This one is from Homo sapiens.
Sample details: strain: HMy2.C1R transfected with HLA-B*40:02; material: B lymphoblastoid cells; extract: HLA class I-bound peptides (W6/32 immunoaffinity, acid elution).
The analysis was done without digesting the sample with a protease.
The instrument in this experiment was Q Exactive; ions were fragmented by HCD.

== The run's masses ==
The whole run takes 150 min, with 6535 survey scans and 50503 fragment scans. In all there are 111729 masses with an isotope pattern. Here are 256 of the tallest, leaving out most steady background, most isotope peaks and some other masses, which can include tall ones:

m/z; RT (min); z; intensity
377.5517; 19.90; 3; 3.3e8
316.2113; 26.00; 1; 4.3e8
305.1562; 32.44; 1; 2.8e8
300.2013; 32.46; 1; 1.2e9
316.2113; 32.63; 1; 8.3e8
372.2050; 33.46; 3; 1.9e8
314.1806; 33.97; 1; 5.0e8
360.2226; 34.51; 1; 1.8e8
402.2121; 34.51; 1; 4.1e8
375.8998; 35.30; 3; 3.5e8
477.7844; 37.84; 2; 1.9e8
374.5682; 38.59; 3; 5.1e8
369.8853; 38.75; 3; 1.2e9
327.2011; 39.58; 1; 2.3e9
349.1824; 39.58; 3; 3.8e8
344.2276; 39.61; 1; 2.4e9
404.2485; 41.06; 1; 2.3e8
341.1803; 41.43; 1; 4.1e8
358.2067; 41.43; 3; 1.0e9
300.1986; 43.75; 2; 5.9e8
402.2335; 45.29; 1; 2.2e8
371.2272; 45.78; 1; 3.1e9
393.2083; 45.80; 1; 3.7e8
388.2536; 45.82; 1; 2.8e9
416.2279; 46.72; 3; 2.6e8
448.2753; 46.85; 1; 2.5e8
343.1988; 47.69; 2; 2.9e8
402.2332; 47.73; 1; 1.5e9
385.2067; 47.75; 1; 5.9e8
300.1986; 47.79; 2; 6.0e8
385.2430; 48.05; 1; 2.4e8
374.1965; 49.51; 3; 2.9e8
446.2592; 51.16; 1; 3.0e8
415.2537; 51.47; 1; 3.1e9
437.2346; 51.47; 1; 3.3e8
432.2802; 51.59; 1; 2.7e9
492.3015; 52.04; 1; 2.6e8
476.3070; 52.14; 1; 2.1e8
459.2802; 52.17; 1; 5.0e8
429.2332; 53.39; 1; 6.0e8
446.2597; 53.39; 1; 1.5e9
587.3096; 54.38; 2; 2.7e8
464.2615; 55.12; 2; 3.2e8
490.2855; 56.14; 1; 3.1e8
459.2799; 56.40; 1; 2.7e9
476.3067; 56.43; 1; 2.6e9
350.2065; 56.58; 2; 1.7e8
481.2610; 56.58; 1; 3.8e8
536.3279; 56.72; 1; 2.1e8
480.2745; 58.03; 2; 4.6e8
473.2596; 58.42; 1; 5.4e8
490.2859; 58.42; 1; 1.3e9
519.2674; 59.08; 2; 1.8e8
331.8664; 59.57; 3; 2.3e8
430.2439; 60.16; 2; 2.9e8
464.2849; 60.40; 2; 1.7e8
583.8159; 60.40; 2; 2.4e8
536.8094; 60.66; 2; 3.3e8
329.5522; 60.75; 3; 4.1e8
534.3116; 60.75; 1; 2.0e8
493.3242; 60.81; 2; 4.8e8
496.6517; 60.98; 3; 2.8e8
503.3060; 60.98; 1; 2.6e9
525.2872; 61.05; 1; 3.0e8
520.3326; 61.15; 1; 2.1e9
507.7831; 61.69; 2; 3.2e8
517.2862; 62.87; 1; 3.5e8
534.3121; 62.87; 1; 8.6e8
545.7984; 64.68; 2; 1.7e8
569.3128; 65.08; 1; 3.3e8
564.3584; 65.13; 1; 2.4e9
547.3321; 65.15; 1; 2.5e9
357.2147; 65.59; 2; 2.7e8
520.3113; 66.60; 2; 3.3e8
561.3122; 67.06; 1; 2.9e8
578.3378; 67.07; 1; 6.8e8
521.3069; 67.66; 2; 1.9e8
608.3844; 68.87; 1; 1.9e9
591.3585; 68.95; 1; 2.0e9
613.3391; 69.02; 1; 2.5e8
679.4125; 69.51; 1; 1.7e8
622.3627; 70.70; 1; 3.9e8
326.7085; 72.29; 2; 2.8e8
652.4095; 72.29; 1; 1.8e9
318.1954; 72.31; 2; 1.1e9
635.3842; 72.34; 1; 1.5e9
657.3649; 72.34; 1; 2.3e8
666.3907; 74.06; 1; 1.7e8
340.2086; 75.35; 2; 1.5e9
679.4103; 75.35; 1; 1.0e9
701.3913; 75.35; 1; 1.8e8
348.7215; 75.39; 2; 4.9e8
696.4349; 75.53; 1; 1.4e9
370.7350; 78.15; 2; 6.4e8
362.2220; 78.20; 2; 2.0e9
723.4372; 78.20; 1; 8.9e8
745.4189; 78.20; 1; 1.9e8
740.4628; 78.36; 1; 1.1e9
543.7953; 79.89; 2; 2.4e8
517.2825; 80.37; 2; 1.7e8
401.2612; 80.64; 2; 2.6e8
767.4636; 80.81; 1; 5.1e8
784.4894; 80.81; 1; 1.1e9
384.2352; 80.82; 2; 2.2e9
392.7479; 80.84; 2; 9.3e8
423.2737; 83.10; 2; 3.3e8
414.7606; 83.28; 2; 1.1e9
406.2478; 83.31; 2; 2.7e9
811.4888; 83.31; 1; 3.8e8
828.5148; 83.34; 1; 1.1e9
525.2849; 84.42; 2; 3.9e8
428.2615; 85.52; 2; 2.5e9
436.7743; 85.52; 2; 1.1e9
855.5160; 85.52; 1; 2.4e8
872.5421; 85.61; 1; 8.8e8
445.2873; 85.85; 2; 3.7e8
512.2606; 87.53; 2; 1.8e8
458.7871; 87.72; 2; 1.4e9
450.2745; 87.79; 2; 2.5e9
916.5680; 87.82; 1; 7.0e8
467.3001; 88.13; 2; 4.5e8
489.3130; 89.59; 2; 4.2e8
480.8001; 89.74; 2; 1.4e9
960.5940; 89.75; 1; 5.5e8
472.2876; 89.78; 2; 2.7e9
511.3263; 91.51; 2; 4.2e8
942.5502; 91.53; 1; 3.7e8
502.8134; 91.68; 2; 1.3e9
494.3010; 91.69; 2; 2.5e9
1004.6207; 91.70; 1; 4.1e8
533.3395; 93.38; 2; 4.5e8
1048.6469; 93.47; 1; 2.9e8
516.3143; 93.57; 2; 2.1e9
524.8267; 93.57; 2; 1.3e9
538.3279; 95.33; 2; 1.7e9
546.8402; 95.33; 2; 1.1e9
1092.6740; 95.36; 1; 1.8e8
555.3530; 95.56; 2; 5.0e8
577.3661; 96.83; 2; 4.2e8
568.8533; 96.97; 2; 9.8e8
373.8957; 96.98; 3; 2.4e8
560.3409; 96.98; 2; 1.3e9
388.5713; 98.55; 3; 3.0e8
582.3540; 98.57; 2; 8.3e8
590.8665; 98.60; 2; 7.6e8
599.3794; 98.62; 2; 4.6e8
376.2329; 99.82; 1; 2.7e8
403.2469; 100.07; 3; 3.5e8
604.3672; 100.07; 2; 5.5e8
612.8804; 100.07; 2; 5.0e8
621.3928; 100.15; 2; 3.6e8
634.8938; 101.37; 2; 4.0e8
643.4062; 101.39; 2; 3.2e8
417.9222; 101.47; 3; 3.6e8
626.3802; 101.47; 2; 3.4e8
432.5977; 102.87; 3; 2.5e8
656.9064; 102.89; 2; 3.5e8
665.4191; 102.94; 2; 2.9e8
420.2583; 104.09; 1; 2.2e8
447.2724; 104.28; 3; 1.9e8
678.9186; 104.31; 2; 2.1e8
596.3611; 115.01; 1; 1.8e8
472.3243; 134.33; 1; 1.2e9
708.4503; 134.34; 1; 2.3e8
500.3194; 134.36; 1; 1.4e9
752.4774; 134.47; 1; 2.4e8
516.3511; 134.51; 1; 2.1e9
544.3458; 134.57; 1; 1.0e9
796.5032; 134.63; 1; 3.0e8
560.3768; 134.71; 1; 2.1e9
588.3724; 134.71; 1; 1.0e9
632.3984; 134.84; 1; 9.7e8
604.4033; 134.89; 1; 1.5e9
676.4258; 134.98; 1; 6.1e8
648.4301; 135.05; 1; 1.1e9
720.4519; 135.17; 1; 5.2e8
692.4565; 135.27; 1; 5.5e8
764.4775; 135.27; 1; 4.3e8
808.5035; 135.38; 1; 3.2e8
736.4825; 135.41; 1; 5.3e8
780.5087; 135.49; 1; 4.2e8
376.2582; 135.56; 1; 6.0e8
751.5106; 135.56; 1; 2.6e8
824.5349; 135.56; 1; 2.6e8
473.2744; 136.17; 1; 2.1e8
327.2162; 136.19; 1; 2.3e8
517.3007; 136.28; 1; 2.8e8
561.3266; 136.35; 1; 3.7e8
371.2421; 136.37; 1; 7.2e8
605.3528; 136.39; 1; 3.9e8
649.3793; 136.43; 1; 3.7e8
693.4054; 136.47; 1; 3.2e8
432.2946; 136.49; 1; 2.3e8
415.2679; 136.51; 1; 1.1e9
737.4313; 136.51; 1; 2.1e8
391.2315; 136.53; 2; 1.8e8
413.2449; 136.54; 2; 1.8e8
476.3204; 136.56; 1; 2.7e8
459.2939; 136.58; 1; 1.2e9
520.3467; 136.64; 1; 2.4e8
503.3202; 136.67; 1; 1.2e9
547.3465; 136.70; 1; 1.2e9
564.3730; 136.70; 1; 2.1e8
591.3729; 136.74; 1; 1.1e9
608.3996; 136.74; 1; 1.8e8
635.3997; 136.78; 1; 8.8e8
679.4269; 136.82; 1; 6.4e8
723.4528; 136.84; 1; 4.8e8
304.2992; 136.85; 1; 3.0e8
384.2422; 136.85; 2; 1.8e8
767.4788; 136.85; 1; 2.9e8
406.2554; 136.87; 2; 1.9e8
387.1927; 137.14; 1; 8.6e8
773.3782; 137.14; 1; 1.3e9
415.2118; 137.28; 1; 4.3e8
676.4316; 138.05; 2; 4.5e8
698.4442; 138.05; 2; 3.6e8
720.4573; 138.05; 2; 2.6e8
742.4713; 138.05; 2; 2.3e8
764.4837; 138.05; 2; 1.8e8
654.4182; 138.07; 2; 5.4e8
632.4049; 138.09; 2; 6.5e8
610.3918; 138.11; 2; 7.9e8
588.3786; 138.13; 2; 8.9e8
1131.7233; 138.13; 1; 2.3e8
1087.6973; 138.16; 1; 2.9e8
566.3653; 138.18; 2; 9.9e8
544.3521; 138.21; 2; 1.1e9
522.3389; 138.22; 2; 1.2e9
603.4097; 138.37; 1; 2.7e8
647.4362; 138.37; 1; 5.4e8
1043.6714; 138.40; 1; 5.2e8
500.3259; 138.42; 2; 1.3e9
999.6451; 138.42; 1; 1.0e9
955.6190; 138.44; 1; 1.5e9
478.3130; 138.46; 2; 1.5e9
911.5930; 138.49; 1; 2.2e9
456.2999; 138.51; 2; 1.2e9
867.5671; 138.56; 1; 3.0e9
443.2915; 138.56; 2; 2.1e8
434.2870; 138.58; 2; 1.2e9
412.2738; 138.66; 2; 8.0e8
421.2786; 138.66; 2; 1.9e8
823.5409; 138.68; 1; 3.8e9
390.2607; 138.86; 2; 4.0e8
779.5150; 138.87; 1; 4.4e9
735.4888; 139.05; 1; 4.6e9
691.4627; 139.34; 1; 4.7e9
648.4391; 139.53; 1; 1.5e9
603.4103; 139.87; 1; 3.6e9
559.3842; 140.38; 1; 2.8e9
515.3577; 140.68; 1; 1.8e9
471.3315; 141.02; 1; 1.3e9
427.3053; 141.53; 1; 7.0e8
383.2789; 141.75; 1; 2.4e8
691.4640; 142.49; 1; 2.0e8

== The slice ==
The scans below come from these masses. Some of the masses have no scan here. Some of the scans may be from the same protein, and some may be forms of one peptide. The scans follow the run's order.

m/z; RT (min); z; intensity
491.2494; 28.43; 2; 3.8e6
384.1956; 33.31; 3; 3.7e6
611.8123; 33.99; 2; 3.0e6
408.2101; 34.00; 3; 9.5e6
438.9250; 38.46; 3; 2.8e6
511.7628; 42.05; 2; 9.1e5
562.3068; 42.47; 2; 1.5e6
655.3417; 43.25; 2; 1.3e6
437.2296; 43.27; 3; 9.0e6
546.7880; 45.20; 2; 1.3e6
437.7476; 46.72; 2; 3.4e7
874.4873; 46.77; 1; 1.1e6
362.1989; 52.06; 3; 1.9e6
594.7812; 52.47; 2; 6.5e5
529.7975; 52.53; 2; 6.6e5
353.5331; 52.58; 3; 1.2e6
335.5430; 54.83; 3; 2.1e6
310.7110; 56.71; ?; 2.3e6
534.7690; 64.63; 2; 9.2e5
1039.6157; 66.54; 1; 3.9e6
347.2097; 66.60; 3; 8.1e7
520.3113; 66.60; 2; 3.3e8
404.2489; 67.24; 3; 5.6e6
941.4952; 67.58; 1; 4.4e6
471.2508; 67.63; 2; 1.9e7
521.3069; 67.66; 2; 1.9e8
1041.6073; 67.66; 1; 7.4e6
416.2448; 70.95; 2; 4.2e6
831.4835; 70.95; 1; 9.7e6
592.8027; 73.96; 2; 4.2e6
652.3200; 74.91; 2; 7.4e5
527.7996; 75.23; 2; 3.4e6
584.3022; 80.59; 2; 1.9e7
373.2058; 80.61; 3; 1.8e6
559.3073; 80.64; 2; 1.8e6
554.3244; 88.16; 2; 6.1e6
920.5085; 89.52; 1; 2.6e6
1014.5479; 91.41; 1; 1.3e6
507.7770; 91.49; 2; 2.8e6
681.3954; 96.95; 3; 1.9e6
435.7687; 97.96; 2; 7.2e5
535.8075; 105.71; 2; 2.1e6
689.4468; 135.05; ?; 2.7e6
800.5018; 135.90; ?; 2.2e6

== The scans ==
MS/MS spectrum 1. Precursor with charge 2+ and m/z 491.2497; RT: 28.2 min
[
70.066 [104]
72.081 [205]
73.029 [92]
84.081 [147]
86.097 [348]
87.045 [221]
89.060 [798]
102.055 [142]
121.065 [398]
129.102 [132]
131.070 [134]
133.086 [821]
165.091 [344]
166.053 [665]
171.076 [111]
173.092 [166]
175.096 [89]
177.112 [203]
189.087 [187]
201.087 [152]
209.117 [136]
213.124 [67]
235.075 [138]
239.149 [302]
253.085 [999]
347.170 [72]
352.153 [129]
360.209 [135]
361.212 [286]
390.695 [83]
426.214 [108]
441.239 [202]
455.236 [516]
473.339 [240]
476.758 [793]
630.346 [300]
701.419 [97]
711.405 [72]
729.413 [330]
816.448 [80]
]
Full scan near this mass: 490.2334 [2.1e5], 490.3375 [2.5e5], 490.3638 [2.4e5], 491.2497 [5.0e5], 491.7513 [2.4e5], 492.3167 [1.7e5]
Candidates:
1) KETTGIVSM[Oxidation] (confidence 90%)
Ion assignments:
ion	m/z
y2	253.085
y1	166.053
Imm-L/I	86.097
b7	729.413
b6	630.346
Imm-V	72.081
y2-64	189.087
Imm-K-17	84.081
Imm-E	102.055
y2-18	235.075
y3	352.153
a7	701.419
b8	816.448
b7-18	711.405

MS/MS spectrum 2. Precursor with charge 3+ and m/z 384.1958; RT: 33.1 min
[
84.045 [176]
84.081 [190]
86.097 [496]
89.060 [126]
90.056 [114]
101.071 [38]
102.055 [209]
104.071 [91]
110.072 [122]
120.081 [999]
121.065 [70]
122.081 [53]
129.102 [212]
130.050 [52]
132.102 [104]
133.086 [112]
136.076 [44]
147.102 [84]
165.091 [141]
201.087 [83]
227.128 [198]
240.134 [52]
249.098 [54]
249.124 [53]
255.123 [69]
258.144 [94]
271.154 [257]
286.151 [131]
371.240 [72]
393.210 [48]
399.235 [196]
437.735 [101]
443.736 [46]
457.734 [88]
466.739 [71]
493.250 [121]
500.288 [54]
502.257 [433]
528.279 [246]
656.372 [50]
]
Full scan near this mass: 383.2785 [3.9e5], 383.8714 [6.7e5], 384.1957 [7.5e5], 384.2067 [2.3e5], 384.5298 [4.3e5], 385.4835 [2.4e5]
Candidates:
1) FERLEKEEA (confidence 99%)
Ion assignments:
ion	m/z
Imm-F	120.081
Imm-L/I	86.097
y8^2	502.257
internal-ERLE	528.279
Imm-E	102.055
internal-ERL	399.235
Imm-K-17	84.081
Imm-E-18	84.045
internal-ER	286.151
y8-18^2	493.250
y1	90.056
y7^2	437.735
internal-EK	258.144
b7-18^2	457.734
y2-18	201.087
b7^2	466.739
a2	249.124
internal-EK-18	240.134

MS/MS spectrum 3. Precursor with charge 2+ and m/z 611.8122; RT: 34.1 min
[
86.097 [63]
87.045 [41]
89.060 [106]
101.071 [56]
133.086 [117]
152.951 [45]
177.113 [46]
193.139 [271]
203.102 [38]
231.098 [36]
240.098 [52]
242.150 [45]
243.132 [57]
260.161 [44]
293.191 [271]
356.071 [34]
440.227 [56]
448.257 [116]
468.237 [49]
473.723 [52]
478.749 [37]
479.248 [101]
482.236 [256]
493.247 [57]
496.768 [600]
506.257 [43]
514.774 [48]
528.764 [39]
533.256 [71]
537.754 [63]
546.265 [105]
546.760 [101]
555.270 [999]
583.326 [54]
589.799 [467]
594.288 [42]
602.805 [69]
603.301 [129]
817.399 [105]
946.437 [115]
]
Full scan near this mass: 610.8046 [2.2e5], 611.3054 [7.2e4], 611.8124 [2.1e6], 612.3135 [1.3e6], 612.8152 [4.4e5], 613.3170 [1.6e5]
Candidates:
1) TERRYQEQL (confidence 90%)
Ion assignments:
ion	m/z
y7^2	496.768
b7^2	482.236
parent-17^2	603.301
b7-17	946.437
b6-17	817.399
b8^2	546.265
parent-18^2	602.805
b8-17^2	537.754
Imm-L/I	86.097
y2-17	243.132
Imm-Q	101.071
b7-17^2	473.723
y2-18	242.150
y2	260.161
a2	203.102
b2	231.098

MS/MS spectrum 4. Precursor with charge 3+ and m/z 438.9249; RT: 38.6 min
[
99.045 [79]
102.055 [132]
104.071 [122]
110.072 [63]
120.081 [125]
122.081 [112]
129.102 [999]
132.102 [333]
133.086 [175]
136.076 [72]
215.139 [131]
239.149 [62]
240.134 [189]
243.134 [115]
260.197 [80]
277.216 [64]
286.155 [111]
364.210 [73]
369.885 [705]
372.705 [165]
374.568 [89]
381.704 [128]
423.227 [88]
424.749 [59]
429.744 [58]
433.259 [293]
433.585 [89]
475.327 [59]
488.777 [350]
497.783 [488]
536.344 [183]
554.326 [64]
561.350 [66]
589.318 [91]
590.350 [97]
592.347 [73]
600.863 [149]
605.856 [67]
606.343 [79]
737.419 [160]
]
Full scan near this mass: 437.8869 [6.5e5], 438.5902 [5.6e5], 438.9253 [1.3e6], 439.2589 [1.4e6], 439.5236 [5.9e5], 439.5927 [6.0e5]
Candidates:
1) NEKLLKEKEAL (confidence 90%)
Ion assignments:
ion	m/z
y1	132.102
y9^2	536.344
y10^2	600.863
Imm-E	102.055
y5-18^2	286.155
y5	589.318
b10^2	592.347

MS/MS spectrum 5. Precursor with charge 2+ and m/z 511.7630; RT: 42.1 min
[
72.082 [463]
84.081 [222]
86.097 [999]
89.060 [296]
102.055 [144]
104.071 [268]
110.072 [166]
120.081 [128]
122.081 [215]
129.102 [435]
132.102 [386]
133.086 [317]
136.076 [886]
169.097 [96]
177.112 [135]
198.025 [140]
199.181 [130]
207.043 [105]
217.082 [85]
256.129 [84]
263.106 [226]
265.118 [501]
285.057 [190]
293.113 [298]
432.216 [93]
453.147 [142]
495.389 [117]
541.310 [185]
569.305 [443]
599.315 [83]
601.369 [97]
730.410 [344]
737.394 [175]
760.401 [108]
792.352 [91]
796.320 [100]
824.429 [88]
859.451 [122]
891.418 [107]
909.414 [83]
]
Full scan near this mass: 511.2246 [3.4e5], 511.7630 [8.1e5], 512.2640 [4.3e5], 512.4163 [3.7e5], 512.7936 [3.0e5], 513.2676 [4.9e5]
Candidates:
1) YEEAKGNVL (confidence 99%)
Ion assignments:
ion	m/z
Imm-L/I	86.097
Imm-Y	136.076
a2	265.118
Imm-V	72.082
y1	132.102
y7	730.410
b2	293.113
Imm-K-17	84.081
Imm-E	102.055
y8	859.451
b8	891.418
y6	601.369
b7	792.352

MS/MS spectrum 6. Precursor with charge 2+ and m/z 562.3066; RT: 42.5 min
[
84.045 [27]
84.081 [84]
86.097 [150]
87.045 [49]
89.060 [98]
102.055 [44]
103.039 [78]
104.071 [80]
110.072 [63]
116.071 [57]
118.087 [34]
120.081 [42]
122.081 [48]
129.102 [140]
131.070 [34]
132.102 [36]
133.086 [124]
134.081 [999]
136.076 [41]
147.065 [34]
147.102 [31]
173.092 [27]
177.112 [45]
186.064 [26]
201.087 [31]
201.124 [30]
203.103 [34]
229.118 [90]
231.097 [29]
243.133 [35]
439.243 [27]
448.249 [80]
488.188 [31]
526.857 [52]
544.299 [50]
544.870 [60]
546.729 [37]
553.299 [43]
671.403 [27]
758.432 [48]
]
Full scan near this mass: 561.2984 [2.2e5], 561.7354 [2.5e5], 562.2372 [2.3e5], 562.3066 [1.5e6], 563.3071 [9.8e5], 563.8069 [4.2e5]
Candidates:
1) VEHSHVRFL (confidence 98%)
Ion assignments:
ion	m/z
Imm-L/I	86.097
b2	229.118
y7^2	448.249
Imm-H	110.072
y6	758.432
Imm-E	102.055
parent-18^2	553.299
Imm-F	120.081
y1	132.102
a2	201.124
y7-18^2	439.243
y5	671.403
Imm-E-18	84.045

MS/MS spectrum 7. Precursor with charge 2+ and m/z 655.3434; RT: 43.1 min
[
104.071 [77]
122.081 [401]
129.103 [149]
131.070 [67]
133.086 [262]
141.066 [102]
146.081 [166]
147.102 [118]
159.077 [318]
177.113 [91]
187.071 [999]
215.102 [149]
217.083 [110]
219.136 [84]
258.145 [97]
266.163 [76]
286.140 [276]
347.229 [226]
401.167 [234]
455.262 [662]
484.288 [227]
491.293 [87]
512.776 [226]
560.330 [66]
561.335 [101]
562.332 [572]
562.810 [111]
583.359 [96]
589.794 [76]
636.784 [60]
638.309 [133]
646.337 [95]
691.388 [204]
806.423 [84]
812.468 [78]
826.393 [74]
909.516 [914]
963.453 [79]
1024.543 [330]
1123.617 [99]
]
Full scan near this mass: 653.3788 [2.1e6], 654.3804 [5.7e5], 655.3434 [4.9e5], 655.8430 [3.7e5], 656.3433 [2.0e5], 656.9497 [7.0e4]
Candidates:
1) GEVDPTQVHKSL (confidence 99%)
Ion assignments:
ion	m/z
b2	187.071
y8	909.516
y8^2	455.262
y9	1024.543
a2	159.077
b3	286.140
b4	401.167
y4	484.288
y3	347.229
y9^2	512.776
internal-PTQVHK	691.388
internal-VD	215.102
y10	1123.617
a3	258.145
y5	583.359
parent-18^2	646.337
y2	219.136
b9	963.453
y7	812.468
b11^2	589.794
internal-HK	266.163
b8	826.393

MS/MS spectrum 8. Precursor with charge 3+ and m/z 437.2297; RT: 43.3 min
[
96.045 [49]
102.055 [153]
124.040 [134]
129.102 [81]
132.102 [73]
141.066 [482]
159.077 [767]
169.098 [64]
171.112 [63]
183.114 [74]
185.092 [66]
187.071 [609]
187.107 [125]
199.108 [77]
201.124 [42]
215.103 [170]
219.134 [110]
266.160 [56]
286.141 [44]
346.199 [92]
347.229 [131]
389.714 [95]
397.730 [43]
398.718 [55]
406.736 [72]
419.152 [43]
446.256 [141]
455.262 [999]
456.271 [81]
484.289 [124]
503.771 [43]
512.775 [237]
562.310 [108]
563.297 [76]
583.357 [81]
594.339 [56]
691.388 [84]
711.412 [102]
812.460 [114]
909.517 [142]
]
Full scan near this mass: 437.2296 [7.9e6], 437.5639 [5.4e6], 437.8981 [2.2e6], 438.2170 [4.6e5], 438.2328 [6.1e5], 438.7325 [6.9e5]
The same neutral mass as scan 7, at another charge and at about the same time. Recurring here: scan 7's y2, y3, y4, y5, y7, y8, y8^2 and y9^2.
Candidates:
1) GEVDPTQVHKSL (confidence 99%)
Ion assignments:
ion	m/z
y8^2	455.262
a2	159.077
b2	187.071
y9^2	512.775
internal-VD	215.103
Imm-E	102.055
y8	909.517
y8-18^2	446.256
y3	347.229
internal-VD-28	187.107
y4	484.289
y7	812.460
y2	219.134
y10^2	562.310
y6	711.412
internal-PTQVHK	691.388
y5	583.357
internal-PT	199.108
internal-PTQVH	563.297
y1	132.102
y7^2	406.736
internal-PT-28	171.112
internal-HK	266.160
b3	286.141
y7-18^2	397.730
y9-18^2	503.771
y2-18	201.124

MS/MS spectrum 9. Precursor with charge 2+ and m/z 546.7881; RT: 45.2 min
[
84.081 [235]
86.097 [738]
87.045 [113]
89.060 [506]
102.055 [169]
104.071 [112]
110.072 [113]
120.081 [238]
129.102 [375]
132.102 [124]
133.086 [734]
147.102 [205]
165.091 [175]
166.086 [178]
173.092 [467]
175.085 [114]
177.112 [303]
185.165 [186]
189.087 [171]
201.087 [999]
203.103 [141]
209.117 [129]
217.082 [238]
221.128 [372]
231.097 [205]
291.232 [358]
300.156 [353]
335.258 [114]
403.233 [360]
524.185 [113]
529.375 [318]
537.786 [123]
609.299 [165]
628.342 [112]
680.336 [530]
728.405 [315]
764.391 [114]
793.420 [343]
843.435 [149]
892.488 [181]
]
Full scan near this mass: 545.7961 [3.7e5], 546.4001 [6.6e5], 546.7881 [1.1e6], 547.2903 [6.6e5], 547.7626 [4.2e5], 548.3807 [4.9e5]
Candidates:
1) AEVIAKNNSF (confidence 99%)
Ion assignments:
ion	m/z
b2	201.087
Imm-L/I	86.097
y6	680.336
a2	173.092
b3	300.156
y7	793.420
Imm-F	120.081
Imm-K-17	84.081
y8	892.488
y1	166.086
Imm-E	102.055
y5	609.299
parent-18^2	537.786

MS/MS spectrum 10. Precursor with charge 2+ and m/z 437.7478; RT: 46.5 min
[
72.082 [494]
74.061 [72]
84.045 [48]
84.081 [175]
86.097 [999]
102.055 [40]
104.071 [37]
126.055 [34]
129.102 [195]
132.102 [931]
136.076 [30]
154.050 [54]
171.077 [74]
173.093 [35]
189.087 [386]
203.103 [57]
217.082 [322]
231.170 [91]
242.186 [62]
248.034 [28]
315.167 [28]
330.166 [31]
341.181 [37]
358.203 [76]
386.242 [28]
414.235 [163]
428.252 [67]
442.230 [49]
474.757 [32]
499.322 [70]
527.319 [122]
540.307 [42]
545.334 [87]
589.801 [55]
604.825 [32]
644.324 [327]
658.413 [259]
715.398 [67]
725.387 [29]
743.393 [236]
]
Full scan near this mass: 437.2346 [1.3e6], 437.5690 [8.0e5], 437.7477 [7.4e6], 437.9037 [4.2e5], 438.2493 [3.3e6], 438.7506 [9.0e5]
Candidates:
1) SEIKGEVL (confidence 95%)
Ion assignments:
ion	m/z
Imm-L/I	86.097
y1	132.102
Imm-V	72.082
a2	189.087
b6	644.324
b2	217.082
y6	658.413
b7	743.393
Imm-K-17	84.081
internal-KGEV	414.235
y5-18	527.319
y2	231.170
y5	545.334
internal-EIKG	428.252
a7	715.398
internal-IK	242.186
Imm-E-18	84.045
Imm-E	102.055
b3	330.166
b7-18	725.387
internal-KGE	315.167

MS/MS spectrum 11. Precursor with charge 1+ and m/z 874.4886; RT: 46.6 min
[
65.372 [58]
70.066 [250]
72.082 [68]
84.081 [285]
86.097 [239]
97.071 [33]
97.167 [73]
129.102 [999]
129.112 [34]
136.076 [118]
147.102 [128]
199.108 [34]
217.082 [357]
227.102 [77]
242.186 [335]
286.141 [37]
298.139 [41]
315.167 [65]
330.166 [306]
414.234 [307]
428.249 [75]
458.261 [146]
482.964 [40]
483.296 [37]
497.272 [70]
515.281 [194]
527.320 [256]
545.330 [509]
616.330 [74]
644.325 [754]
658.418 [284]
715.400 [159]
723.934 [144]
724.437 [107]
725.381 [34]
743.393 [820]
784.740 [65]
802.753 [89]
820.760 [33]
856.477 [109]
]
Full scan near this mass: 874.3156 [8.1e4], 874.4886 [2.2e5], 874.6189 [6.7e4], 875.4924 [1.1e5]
Same neutral mass as scan 10, at another charge and at about the same time. Recurring here: scan 10's b2, b3, b6, b7, y5 and y6.
Candidates:
1) SEIKGEVL (confidence 99%)
Ion assignments:
ion	m/z
b7	743.393
b6	644.325
y5	545.330
b2	217.082
internal-IK	242.186
internal-KGEV	414.234
b3	330.166
Imm-K-17	84.081
y6	658.418
y5-18	527.320
Imm-L/I	86.097
b5	515.281
a7	715.400
b4	458.261
parent-18	856.477
internal-EIKG	428.249
a6	616.330
b5-18	497.272
Imm-V	72.082
internal-KGE	315.167
internal-GEV	286.141
b7-18	725.381

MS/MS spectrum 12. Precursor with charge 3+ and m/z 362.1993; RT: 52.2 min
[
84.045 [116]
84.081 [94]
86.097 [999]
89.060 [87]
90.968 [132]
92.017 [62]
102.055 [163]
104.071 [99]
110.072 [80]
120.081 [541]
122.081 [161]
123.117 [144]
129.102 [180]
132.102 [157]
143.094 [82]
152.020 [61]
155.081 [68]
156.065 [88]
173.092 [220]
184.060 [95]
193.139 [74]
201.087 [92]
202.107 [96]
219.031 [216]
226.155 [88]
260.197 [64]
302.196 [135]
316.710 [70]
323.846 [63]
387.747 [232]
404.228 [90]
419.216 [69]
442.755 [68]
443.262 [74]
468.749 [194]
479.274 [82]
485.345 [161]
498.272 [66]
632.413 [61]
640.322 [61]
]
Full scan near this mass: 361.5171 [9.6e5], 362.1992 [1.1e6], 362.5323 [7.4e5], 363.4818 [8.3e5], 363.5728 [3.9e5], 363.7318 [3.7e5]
Candidates:
1) AENKLM[Oxidation]HIL (confidence 90%)
Ion assignments:
ion	m/z
Imm-L/I	86.097
a2	173.092
Imm-E	102.055
y1	132.102
Imm-E-18	84.045
Imm-K-17	84.081
b2	201.087
Imm-H	110.072
y7^2 iso1	443.262
y7^2	442.755
y8-18^2	498.272

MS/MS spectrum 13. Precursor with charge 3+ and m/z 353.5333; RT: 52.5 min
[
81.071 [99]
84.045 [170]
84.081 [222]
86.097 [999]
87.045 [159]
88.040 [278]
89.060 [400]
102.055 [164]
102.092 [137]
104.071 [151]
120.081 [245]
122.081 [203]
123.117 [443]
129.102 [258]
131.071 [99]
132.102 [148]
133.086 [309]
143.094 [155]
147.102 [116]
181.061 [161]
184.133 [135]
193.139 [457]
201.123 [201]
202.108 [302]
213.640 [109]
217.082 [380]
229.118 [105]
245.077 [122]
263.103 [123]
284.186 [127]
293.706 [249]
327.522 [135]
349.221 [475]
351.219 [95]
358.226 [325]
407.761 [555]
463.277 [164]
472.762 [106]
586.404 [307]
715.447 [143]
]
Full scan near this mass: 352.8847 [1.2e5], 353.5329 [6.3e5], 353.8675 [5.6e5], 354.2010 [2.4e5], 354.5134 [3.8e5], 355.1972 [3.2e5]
Candidates:
1) DEVEGLKRL (confidence 99%)
Ion assignments:
ion	m/z
Imm-L/I	86.097
y7^2	407.761
y6-18^2	349.221
a2	217.082
y6^2	358.226
y5	586.404
a1	88.040
y5^2	293.706
Imm-K-17	84.081
internal-EV-28	201.123
Imm-E-18	84.045
Imm-E	102.055
y8-18^2	463.277
y1	132.102
y6	715.447
b2	245.077
internal-EV	229.118

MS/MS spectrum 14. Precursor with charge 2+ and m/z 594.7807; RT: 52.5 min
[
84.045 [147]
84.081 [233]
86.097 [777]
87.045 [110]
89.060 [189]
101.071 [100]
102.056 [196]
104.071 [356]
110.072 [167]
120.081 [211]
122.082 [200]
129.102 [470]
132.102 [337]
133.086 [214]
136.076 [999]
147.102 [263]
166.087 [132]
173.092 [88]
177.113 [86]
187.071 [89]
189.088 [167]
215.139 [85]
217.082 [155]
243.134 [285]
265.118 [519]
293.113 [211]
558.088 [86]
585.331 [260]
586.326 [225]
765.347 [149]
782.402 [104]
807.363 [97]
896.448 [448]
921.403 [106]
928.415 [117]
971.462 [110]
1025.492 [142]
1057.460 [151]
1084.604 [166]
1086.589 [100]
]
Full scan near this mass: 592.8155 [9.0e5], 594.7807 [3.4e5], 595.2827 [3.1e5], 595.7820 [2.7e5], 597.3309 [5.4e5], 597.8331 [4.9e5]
Candidates:
1) YENTRTYEL (confidence 99%)
Ion assignments:
ion	m/z
Imm-Y	136.076
Imm-L/I	86.097
a2	265.118
y7	896.448
y1	132.102
y2-18	243.134
b2	293.113
Imm-E	102.056
b8	1057.460
b6	765.347
Imm-E-18	84.045
y8	1025.492
b7	928.415
y6	782.402

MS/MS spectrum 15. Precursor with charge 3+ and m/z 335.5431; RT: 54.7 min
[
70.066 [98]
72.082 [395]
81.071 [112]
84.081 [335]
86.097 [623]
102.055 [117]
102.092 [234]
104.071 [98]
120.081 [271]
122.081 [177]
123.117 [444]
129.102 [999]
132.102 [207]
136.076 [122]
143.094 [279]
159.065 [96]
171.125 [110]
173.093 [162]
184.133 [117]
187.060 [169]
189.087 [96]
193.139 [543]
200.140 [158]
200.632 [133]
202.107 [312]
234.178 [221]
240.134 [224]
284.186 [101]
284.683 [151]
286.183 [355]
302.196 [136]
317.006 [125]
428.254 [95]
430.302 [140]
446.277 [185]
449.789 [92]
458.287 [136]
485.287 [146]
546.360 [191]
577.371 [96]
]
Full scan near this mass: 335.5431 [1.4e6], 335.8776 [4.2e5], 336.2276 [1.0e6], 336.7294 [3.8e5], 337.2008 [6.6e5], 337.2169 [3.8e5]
Candidates: not identified

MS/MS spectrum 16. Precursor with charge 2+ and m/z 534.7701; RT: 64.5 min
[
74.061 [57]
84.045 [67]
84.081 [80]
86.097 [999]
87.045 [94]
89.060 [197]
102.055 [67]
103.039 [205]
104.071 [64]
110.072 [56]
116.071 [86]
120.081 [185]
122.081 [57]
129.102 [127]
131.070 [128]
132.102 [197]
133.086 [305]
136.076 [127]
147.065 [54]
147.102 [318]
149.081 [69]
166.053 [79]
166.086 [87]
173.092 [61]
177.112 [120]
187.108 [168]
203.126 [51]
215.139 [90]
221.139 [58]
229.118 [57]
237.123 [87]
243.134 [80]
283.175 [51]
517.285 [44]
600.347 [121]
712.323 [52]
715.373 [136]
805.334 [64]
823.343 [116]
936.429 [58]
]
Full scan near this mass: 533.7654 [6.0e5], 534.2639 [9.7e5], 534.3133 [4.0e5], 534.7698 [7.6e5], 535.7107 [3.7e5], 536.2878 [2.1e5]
Candidates:
1) [Gln->pyro-Glu]-QELDSRPQL (confidence 99%)
Ion assignments:
ion	m/z
Imm-L/I	86.097
y1	132.102
y6	715.373
y5	600.347
y2-17	243.134
Imm-E	102.055
a1	84.045
b6	712.323

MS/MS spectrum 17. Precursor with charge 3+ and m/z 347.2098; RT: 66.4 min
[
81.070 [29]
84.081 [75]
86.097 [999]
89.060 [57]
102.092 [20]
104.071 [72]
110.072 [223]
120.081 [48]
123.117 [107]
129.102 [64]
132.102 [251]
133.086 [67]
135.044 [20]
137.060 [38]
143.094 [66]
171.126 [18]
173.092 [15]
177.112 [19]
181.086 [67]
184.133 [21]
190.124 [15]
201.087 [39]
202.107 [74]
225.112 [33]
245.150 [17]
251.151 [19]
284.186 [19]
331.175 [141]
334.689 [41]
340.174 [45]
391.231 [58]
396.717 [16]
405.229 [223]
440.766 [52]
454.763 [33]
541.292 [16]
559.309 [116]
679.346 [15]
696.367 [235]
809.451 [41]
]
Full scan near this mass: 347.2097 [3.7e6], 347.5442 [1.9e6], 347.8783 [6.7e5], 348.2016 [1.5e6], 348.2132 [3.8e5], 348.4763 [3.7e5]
Candidates:
1) KESTLHLVL (confidence 99%)
Ion assignments:
ion	m/z
Imm-L/I	86.097
y1	132.102
b6	696.367
b7^2	405.229
Imm-H	110.072
b5	559.309
Imm-K-17	84.081
b6-17^2	340.174
b7	809.451
b8^2	454.763
internal-LH	251.151
b7-17^2	396.717
b3^2	173.092
b6-17	679.346

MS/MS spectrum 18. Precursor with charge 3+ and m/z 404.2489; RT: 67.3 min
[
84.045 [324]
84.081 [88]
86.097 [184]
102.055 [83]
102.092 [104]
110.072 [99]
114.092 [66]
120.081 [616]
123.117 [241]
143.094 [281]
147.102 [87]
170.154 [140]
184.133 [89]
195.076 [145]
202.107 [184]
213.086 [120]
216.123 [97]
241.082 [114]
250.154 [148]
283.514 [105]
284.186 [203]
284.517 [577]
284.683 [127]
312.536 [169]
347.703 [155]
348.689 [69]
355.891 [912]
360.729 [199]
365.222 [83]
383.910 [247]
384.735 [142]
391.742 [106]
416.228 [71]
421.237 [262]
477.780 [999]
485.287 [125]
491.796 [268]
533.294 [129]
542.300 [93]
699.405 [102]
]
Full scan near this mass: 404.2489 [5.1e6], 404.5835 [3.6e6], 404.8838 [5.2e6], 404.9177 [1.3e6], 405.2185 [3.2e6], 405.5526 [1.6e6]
Candidates: unidentified

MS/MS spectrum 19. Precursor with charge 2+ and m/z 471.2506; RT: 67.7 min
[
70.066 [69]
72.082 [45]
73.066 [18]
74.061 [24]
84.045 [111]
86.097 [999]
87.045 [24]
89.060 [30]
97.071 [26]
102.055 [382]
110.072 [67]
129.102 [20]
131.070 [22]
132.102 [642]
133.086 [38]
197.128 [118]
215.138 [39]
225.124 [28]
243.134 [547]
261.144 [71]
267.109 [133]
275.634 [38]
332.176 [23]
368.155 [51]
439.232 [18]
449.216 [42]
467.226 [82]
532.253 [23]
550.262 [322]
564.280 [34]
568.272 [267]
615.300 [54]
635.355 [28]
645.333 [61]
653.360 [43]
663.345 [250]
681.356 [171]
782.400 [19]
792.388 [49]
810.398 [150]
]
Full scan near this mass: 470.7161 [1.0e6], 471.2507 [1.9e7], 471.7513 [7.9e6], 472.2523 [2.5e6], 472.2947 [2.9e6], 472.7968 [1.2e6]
Candidates:
1) HETVTIEL (confidence 90%)
Ion assignments:
ion	m/z
Imm-L/I	86.097
y1	132.102
y2-18	243.134
Imm-E	102.055
b5-18	550.262
b5	568.272
b6-18	663.345
b6	681.356
b7	810.398
b2	267.109
internal-TI-18	197.128
Imm-E-18	84.045
b4	467.226
y2	261.144
Imm-H	110.072
b3	368.155
b7-18	792.388
Imm-V	72.082
a6	653.360
b4-18	449.216
internal-TI	215.138
b5-18^2	275.634
Imm-T	74.061
b6-18^2	332.176
a7	782.400
a4	439.232

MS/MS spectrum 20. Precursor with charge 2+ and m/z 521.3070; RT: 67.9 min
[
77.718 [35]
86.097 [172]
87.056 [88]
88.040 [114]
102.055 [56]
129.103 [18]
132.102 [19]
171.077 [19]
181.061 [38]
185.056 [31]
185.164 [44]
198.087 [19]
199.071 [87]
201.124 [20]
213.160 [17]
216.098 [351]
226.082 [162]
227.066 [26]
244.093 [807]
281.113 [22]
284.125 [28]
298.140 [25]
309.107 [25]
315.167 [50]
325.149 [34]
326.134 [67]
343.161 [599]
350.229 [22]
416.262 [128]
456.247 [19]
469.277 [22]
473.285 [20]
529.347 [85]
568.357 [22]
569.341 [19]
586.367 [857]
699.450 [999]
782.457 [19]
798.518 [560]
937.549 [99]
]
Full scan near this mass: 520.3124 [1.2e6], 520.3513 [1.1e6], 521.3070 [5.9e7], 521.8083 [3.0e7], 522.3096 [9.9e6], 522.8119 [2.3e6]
Candidates:
1) NEVIGIRQL (confidence 90%)
Ion assignments:
ion	m/z
y6	699.450
y5	586.367
b2	244.093
b3	343.161
y7	798.518
a2	216.098
Imm-L/I	86.097
b2-18	226.082
y3	416.262
a1	87.056
y4	529.347
b3-17	326.134
Imm-E	102.055
a3	315.167
internal-VI-28	185.164
b3-18	325.149
b2-17	227.066
y6^2	350.229
y1	132.102
b4	456.247
y5-17	569.341
b7	782.457
internal-VI	213.160

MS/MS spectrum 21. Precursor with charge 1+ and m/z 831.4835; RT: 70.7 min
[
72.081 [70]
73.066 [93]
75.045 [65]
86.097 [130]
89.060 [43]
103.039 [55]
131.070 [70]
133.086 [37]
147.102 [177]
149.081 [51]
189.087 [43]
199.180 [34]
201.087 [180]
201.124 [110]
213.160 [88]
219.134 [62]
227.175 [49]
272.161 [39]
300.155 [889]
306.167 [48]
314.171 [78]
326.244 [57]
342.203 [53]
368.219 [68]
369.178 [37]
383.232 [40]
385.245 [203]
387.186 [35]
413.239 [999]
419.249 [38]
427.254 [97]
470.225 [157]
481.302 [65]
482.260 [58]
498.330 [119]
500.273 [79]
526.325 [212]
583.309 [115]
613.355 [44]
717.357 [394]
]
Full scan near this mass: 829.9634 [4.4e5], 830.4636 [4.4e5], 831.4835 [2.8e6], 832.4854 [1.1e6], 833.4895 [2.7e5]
Candidates:
1) AEVLISTV (confidence 95%)
Ion assignments:
ion	m/z
b4	413.239
b3	300.155
b5	526.325
a4	385.245
b2	201.087
Imm-L/I	86.097
a5	498.330
y2-18	201.124
internal-VL	213.160
Imm-V	72.081
y2	219.134
internal-VLI	326.244
internal-EVL	342.203
internal-LI	227.175
y3	306.167
b6	613.355
internal-ST	189.087
a3	272.161
y4	419.249
internal-LI-28	199.180

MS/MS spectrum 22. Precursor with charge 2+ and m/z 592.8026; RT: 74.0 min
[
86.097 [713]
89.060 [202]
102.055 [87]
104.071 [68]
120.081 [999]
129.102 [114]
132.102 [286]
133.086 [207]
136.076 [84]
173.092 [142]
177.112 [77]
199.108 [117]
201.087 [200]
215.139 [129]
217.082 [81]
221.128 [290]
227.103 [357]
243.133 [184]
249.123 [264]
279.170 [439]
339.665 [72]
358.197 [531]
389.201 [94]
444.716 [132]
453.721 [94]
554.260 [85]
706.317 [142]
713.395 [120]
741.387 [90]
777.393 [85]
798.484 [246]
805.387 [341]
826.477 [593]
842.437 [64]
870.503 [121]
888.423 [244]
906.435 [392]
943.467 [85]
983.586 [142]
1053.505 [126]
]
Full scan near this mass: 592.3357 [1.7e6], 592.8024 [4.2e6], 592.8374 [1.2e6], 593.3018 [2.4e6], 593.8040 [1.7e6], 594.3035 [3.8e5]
Candidates:
1) SESRM[Oxidation]VVTFL (confidence 99%)
Ion assignments:
ion	m/z
Imm-F	120.081
Imm-L/I	86.097
y2	279.170
b8	906.435
b7	805.387
internal-TF-28	221.128
y1	132.102
internal-TF	249.123
b8-18	888.423
b6	706.317
b8-18^2	444.716
b9	1053.505
b8^2	453.721
b7-64	741.387
Imm-E	102.055
a7	777.393
b2	217.082
b8-64	842.437

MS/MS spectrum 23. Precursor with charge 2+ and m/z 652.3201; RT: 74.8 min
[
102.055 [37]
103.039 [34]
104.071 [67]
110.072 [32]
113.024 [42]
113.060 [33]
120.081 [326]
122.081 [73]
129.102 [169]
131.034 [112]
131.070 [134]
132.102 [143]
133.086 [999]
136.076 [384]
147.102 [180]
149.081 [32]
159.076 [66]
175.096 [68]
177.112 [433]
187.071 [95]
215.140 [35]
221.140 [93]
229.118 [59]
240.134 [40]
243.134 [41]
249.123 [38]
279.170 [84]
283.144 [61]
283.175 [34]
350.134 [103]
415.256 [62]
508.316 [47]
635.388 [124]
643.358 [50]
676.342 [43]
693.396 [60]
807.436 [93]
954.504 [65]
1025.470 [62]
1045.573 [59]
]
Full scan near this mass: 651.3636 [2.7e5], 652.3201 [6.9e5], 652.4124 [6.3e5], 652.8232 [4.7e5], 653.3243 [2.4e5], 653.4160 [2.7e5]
Candidates:
1) GEYFNGQKTFL (confidence 99%)
Ion assignments:
ion	m/z
Imm-Y	136.076
Imm-F	120.081
y1	132.102
b3	350.134
b2	187.071
y7	807.436
y2	279.170
a2	159.076
y8	954.504
b9	1025.470
y6	693.396
y4	508.316
Imm-E	102.055

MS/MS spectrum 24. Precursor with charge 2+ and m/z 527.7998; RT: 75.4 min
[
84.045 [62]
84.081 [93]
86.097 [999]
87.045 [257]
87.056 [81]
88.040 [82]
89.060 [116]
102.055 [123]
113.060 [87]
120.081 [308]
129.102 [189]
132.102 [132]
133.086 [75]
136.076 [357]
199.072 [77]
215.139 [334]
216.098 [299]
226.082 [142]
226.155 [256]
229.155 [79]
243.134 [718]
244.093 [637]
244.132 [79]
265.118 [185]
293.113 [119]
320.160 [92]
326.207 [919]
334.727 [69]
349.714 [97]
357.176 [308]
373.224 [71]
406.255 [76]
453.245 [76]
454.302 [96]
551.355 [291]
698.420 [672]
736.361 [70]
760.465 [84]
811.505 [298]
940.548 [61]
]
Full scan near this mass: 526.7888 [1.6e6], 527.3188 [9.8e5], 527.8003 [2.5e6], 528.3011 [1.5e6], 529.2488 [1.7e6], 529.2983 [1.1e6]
Candidates:
1) NEIFPKPPL (confidence 99%)
Ion assignments:
ion	m/z
Imm-L/I	86.097
y3	326.207
internal-EI	243.134
y6	698.420
b2	244.093
internal-EI-28	215.139
Imm-F	120.081
b3	357.176
a2	216.098
y7	811.505
y5	551.355
internal-PK	226.155
b2-18	226.082
y1	132.102
Imm-E	102.055
y6^2	349.714
y4	454.302
Imm-K-17	84.081
a1	87.056
y2	229.155
b8-18^2	453.245
y7^2	406.255
internal-FPK	373.224
Imm-E-18	84.045
y8	940.548

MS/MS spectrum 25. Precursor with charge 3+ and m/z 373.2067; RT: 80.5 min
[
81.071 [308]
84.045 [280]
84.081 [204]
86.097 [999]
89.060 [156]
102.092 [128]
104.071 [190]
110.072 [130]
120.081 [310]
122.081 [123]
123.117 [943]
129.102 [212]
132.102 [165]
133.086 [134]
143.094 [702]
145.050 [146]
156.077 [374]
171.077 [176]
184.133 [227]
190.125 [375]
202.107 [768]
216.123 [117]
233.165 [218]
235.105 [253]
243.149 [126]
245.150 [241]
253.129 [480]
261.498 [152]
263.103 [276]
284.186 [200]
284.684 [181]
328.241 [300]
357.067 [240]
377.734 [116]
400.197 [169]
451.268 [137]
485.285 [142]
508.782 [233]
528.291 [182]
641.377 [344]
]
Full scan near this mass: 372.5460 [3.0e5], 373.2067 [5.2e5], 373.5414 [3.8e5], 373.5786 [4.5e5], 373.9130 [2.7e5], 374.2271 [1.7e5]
Candidates:
1) TDFILKFPH (confidence 99%)
Ion assignments:
ion	m/z
Imm-L/I	86.097
y2	253.129
y1	156.077
y5	641.377
Imm-F	120.081
y8^2	508.782
Imm-K-17	84.081
y4	528.291
y3	400.197
y7^2	451.268
Imm-H	110.072
y6^2	377.734

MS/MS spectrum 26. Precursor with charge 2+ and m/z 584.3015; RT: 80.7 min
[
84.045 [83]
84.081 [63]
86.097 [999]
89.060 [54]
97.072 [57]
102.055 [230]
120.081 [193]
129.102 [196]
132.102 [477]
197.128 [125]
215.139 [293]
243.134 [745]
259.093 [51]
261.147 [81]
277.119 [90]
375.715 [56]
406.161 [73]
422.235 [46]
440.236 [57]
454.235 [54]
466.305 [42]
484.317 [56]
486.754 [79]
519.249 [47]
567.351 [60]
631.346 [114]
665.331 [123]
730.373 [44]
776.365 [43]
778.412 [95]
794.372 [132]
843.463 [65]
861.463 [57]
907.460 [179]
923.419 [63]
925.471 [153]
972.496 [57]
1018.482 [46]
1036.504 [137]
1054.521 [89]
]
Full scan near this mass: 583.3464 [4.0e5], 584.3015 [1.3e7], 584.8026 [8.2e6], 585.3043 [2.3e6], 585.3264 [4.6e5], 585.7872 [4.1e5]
Candidates:
1) LEKLM[Oxidation]FEEL (confidence 99%)
Ion assignments:
ion	m/z
Imm-L/I	86.097
b2	243.134
y1	132.102
a2	215.139
Imm-E	102.055
Imm-F	120.081
b7	907.460
y7	925.471
b8	1036.504
b5	631.346
b6	778.412
internal-FE	277.119
y8	1054.521
Imm-E-18	84.045
y2	261.147
internal-FEE	406.161
b7-64	843.463
Imm-K-17	84.081
b5-64	567.351
b4	484.317
b7^2	454.235
internal-EE	259.093
y4-18	519.249
b8-18	1018.482
b4-18	466.305

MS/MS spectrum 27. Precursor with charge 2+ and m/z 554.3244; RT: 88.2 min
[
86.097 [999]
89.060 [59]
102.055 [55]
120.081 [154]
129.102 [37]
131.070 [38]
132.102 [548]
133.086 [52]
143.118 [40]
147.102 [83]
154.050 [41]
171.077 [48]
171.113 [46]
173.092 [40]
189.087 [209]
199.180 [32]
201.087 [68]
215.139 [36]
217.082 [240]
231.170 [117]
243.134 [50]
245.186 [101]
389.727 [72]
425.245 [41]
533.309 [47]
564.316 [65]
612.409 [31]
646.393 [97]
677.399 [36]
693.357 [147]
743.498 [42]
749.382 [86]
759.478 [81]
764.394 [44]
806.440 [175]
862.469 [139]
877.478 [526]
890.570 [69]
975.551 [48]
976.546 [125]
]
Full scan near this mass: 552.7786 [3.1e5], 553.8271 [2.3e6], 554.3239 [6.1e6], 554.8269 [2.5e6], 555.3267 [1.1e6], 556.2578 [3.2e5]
Candidates:
1) AEILHEIAVL (confidence 95%)
Ion assignments:
ion	m/z
Imm-L/I	86.097
y1	132.102
b8	877.478
b7	806.440
b6	693.357
b9	976.546
y2	231.170
b2	201.087
b5	564.316
Imm-E	102.055
internal-EI	243.134
internal-AV	171.113
internal-AV-28	143.118
a2	173.092
internal-EI-28	215.139
Likely co-fragmented peptide: SEFGSKIILL/2 at m/z 553.83, with b2 217.082, y2 245.186, y7 743.498, b7 749.382, b8 862.469, y8 890.570, b9 975.551

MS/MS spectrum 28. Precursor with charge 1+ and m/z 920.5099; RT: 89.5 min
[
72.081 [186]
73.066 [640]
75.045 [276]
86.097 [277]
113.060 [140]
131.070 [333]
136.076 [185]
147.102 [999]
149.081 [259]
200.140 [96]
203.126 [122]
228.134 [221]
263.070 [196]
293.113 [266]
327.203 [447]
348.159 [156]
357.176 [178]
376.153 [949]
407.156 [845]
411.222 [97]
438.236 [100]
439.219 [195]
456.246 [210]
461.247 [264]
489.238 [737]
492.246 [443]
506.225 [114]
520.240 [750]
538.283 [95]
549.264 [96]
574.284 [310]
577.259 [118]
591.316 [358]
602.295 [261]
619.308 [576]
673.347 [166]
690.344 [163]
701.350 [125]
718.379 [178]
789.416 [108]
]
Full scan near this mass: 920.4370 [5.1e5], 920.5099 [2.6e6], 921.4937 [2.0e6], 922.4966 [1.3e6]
Candidates:
1) YENLVVAL (confidence 90%)
Ion assignments:
ion	m/z
b3	407.156
b4	520.240
b5	619.308
internal-NLV	327.203
a4	492.246
a5	591.316
Imm-L/I	86.097
b2	293.113
internal-ENLV	456.246
Imm-V	72.081
Imm-Y	136.076
internal-ENL	357.176
b6	718.379
b6-17	701.350
b7	789.416

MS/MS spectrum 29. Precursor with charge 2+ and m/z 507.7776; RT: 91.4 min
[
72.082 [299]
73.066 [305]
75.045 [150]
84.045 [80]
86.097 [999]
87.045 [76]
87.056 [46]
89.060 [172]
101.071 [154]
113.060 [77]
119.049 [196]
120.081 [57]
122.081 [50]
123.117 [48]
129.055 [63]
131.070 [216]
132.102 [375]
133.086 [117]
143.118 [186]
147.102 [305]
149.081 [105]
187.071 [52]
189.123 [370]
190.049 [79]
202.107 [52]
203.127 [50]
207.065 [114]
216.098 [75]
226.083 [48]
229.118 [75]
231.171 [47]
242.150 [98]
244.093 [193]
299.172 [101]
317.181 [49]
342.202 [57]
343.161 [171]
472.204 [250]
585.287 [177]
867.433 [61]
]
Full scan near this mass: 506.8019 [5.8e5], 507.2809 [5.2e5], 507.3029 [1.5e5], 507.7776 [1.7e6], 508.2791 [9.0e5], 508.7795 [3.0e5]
Candidates:
1) NEVEILQGL (confidence 99%)
Ion assignments:
ion	m/z
Imm-L/I	86.097
y1	132.102
y2	189.123
Imm-V	72.082
b4	472.204
b2	244.093
b5	585.287
b3	343.161
Imm-Q	101.071
y3-18	299.172
internal-LQ	242.150
Imm-E-18	84.045
internal-EV	229.118
a2	216.098
internal-VEI	342.202
y3	317.181
b2-18	226.083
a1	87.056

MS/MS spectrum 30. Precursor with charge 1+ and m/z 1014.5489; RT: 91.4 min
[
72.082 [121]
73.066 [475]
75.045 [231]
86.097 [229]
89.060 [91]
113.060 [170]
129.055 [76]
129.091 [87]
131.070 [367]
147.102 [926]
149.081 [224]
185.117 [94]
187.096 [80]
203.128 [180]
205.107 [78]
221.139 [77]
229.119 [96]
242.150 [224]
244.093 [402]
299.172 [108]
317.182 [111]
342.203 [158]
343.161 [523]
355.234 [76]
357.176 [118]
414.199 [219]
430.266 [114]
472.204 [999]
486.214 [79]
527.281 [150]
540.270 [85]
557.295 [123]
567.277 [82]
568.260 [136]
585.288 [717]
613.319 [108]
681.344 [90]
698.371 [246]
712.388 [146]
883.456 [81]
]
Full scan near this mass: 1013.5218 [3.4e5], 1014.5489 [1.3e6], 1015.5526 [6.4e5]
The same neutral mass as scan 29, at another charge and at about the same time. Recurring here: scan 29's b2, b3, b4, b5 and y3.
Candidates:
1) NEVEILQGL (confidence 99%)
Ion assignments:
ion	m/z
b4	472.204
b5	585.288
b3	343.161
b2	244.093
b6	698.371
Imm-L/I	86.097
internal-LQ	242.150
internal-VEI	342.203
b5-17	568.260
a5	557.295
Imm-V	72.082
y4	430.266
y3	317.182
y3-18	299.172
internal-EV	229.119
b6-17	681.344
b5-18	567.277
b8	883.456
internal-ILQ	355.234

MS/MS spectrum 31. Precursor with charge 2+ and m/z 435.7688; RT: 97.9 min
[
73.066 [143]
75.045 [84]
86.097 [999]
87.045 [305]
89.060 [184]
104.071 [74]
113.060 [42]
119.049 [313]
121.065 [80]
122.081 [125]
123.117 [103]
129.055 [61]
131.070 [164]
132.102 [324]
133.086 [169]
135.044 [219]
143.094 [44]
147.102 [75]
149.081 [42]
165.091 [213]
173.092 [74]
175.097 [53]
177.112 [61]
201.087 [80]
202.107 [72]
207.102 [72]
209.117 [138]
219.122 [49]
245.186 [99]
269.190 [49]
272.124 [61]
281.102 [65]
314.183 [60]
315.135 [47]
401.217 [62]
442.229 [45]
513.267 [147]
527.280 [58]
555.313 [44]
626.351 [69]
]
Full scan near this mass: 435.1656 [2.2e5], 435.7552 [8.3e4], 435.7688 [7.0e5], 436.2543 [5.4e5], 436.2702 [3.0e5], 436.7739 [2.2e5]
Candidates:
1) AEAVAALLL (confidence 95%)
Ion assignments:
ion	m/z
Imm-L/I	86.097
y1	132.102
b6	513.267
y2	245.186
b2	201.087
a2	173.092
b7	626.351
b3	272.124
b5	442.229

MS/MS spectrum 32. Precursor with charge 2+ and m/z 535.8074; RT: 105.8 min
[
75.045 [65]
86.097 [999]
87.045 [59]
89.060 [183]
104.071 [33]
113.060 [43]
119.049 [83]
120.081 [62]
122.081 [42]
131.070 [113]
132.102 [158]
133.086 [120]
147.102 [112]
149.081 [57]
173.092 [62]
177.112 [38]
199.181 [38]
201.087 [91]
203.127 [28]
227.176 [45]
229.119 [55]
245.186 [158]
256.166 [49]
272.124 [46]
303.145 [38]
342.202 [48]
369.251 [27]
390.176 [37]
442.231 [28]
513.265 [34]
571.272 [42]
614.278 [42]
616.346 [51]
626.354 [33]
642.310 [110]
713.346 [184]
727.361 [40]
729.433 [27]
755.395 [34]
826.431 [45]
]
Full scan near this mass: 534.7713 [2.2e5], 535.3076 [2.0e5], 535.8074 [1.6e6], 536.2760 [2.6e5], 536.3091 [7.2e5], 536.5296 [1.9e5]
Compared with scan 31, the neutral mass is about 200.08 Da heavier. Recurring here: scan 31's b2, b3, y1 and y2. Shifted by that mass: scan 31's b5 to 642.310 (b7 here), b6 to 713.346 (b8 here), b7 to 826.431 (b9 here).
Candidates:
1) AEAEAVAALLL (confidence 99%)
Ion assignments:
ion	m/z
Imm-L/I	86.097
b8	713.346
y1	132.102
y2	245.186
b7	642.310
b2	201.087
a2	173.092
internal-AAL	256.166
b3	272.124
y2-18	227.176
b9	826.431
b6	571.272
internal-AALL	369.251

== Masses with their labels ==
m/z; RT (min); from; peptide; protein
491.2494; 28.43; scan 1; KETTGIVSM[Oxidation]; VPS45
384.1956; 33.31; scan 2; FERLEKEEA; PRKAR1A
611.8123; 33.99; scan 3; TERRYQEQL; ARHGEF39
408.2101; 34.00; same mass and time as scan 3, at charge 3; TERRYQEQL; ARHGEF39
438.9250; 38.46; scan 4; NEKLLKEKEAL; NIN
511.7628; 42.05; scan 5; YEEAKGNVL; FRMD8P1 (or a close relative)
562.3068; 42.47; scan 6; VEHSHVRFL; RRAGA (or a close relative)
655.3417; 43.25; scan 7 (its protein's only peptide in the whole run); GEVDPTQVHKSL; TUBG2 (or a close relative) (rests on one peptide)
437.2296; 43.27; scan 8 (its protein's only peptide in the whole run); GEVDPTQVHKSL; TUBG2 (or a close relative) (rests on one peptide)
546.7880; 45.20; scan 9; AEVIAKNNSF; MSH2
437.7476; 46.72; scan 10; SEIKGEVL; OS9
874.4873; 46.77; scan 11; SEIKGEVL; OS9
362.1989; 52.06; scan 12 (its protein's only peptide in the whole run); AENKLM[Oxidation]HIL; BRCA2 (rests on one peptide)
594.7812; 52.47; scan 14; YENTRTYEL; TGS1
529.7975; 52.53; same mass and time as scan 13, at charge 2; DEVEGLKRL; NUDT21
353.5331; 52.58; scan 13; DEVEGLKRL; NUDT21
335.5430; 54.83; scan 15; no label; -
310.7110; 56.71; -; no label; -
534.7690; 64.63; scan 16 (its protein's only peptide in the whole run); [Gln->pyro-Glu]-QELDSRPQL; ISOC2 (rests on one peptide)
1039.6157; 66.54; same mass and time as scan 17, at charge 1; KESTLHLVL; UBA52 (or a close relative)
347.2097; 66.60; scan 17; KESTLHLVL; UBA52 (or a close relative)
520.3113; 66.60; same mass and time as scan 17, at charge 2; KESTLHLVL; UBA52 (or a close relative)
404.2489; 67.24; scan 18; no label; -
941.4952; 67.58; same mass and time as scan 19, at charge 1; HETVTIEL; SNRPD1
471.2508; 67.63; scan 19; HETVTIEL; SNRPD1
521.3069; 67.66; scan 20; NEVIGIRQL; PPP2R1B (or a close relative)
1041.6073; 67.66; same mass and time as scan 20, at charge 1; NEVIGIRQL; PPP2R1B (or a close relative)
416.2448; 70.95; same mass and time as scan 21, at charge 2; AEVLISTV; MARS1
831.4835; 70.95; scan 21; AEVLISTV; MARS1
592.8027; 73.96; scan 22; SESRM[Oxidation]VVTFL; GTF2I
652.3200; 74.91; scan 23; GEYFNGQKTFL; KLHDC4
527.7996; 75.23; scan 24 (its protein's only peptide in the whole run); NEIFPKPPL; ZNF518A (rests on one peptide)
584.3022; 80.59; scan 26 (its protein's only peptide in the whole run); LEKLM[Oxidation]FEEL; RTCB (rests on one peptide)
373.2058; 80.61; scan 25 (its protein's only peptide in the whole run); TDFILKFPH; RPL14 (rests on one peptide)
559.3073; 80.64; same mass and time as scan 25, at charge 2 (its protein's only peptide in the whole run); TDFILKFPH; RPL14 (rests on one peptide)
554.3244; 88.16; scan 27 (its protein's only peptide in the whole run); AEILHEIAVL; STK17B (rests on one peptide)
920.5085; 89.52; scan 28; YENLVVAL; ARHGEF39
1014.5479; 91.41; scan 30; NEVEILQGL; AKAP13
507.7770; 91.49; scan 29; NEVEILQGL; AKAP13
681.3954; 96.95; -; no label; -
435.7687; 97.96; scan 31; AEAVAALLL; AEBP2
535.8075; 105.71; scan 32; AEAEAVAALLL; AEBP2
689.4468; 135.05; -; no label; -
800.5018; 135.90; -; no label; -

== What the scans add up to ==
- Scans 3 and 28: 2 peptides of Rho guanine nucleotide exchange factor 39 (ARHGEF39, Q8N4T4). These scans cover residues 33-41 and 159-166 of its 335 residues.
- Scans 31 and 32: 2 peptides of Zinc finger protein AEBP2 (AEBP2, Q6ZN18). These scans cover residues 49-59 of its 517 residues.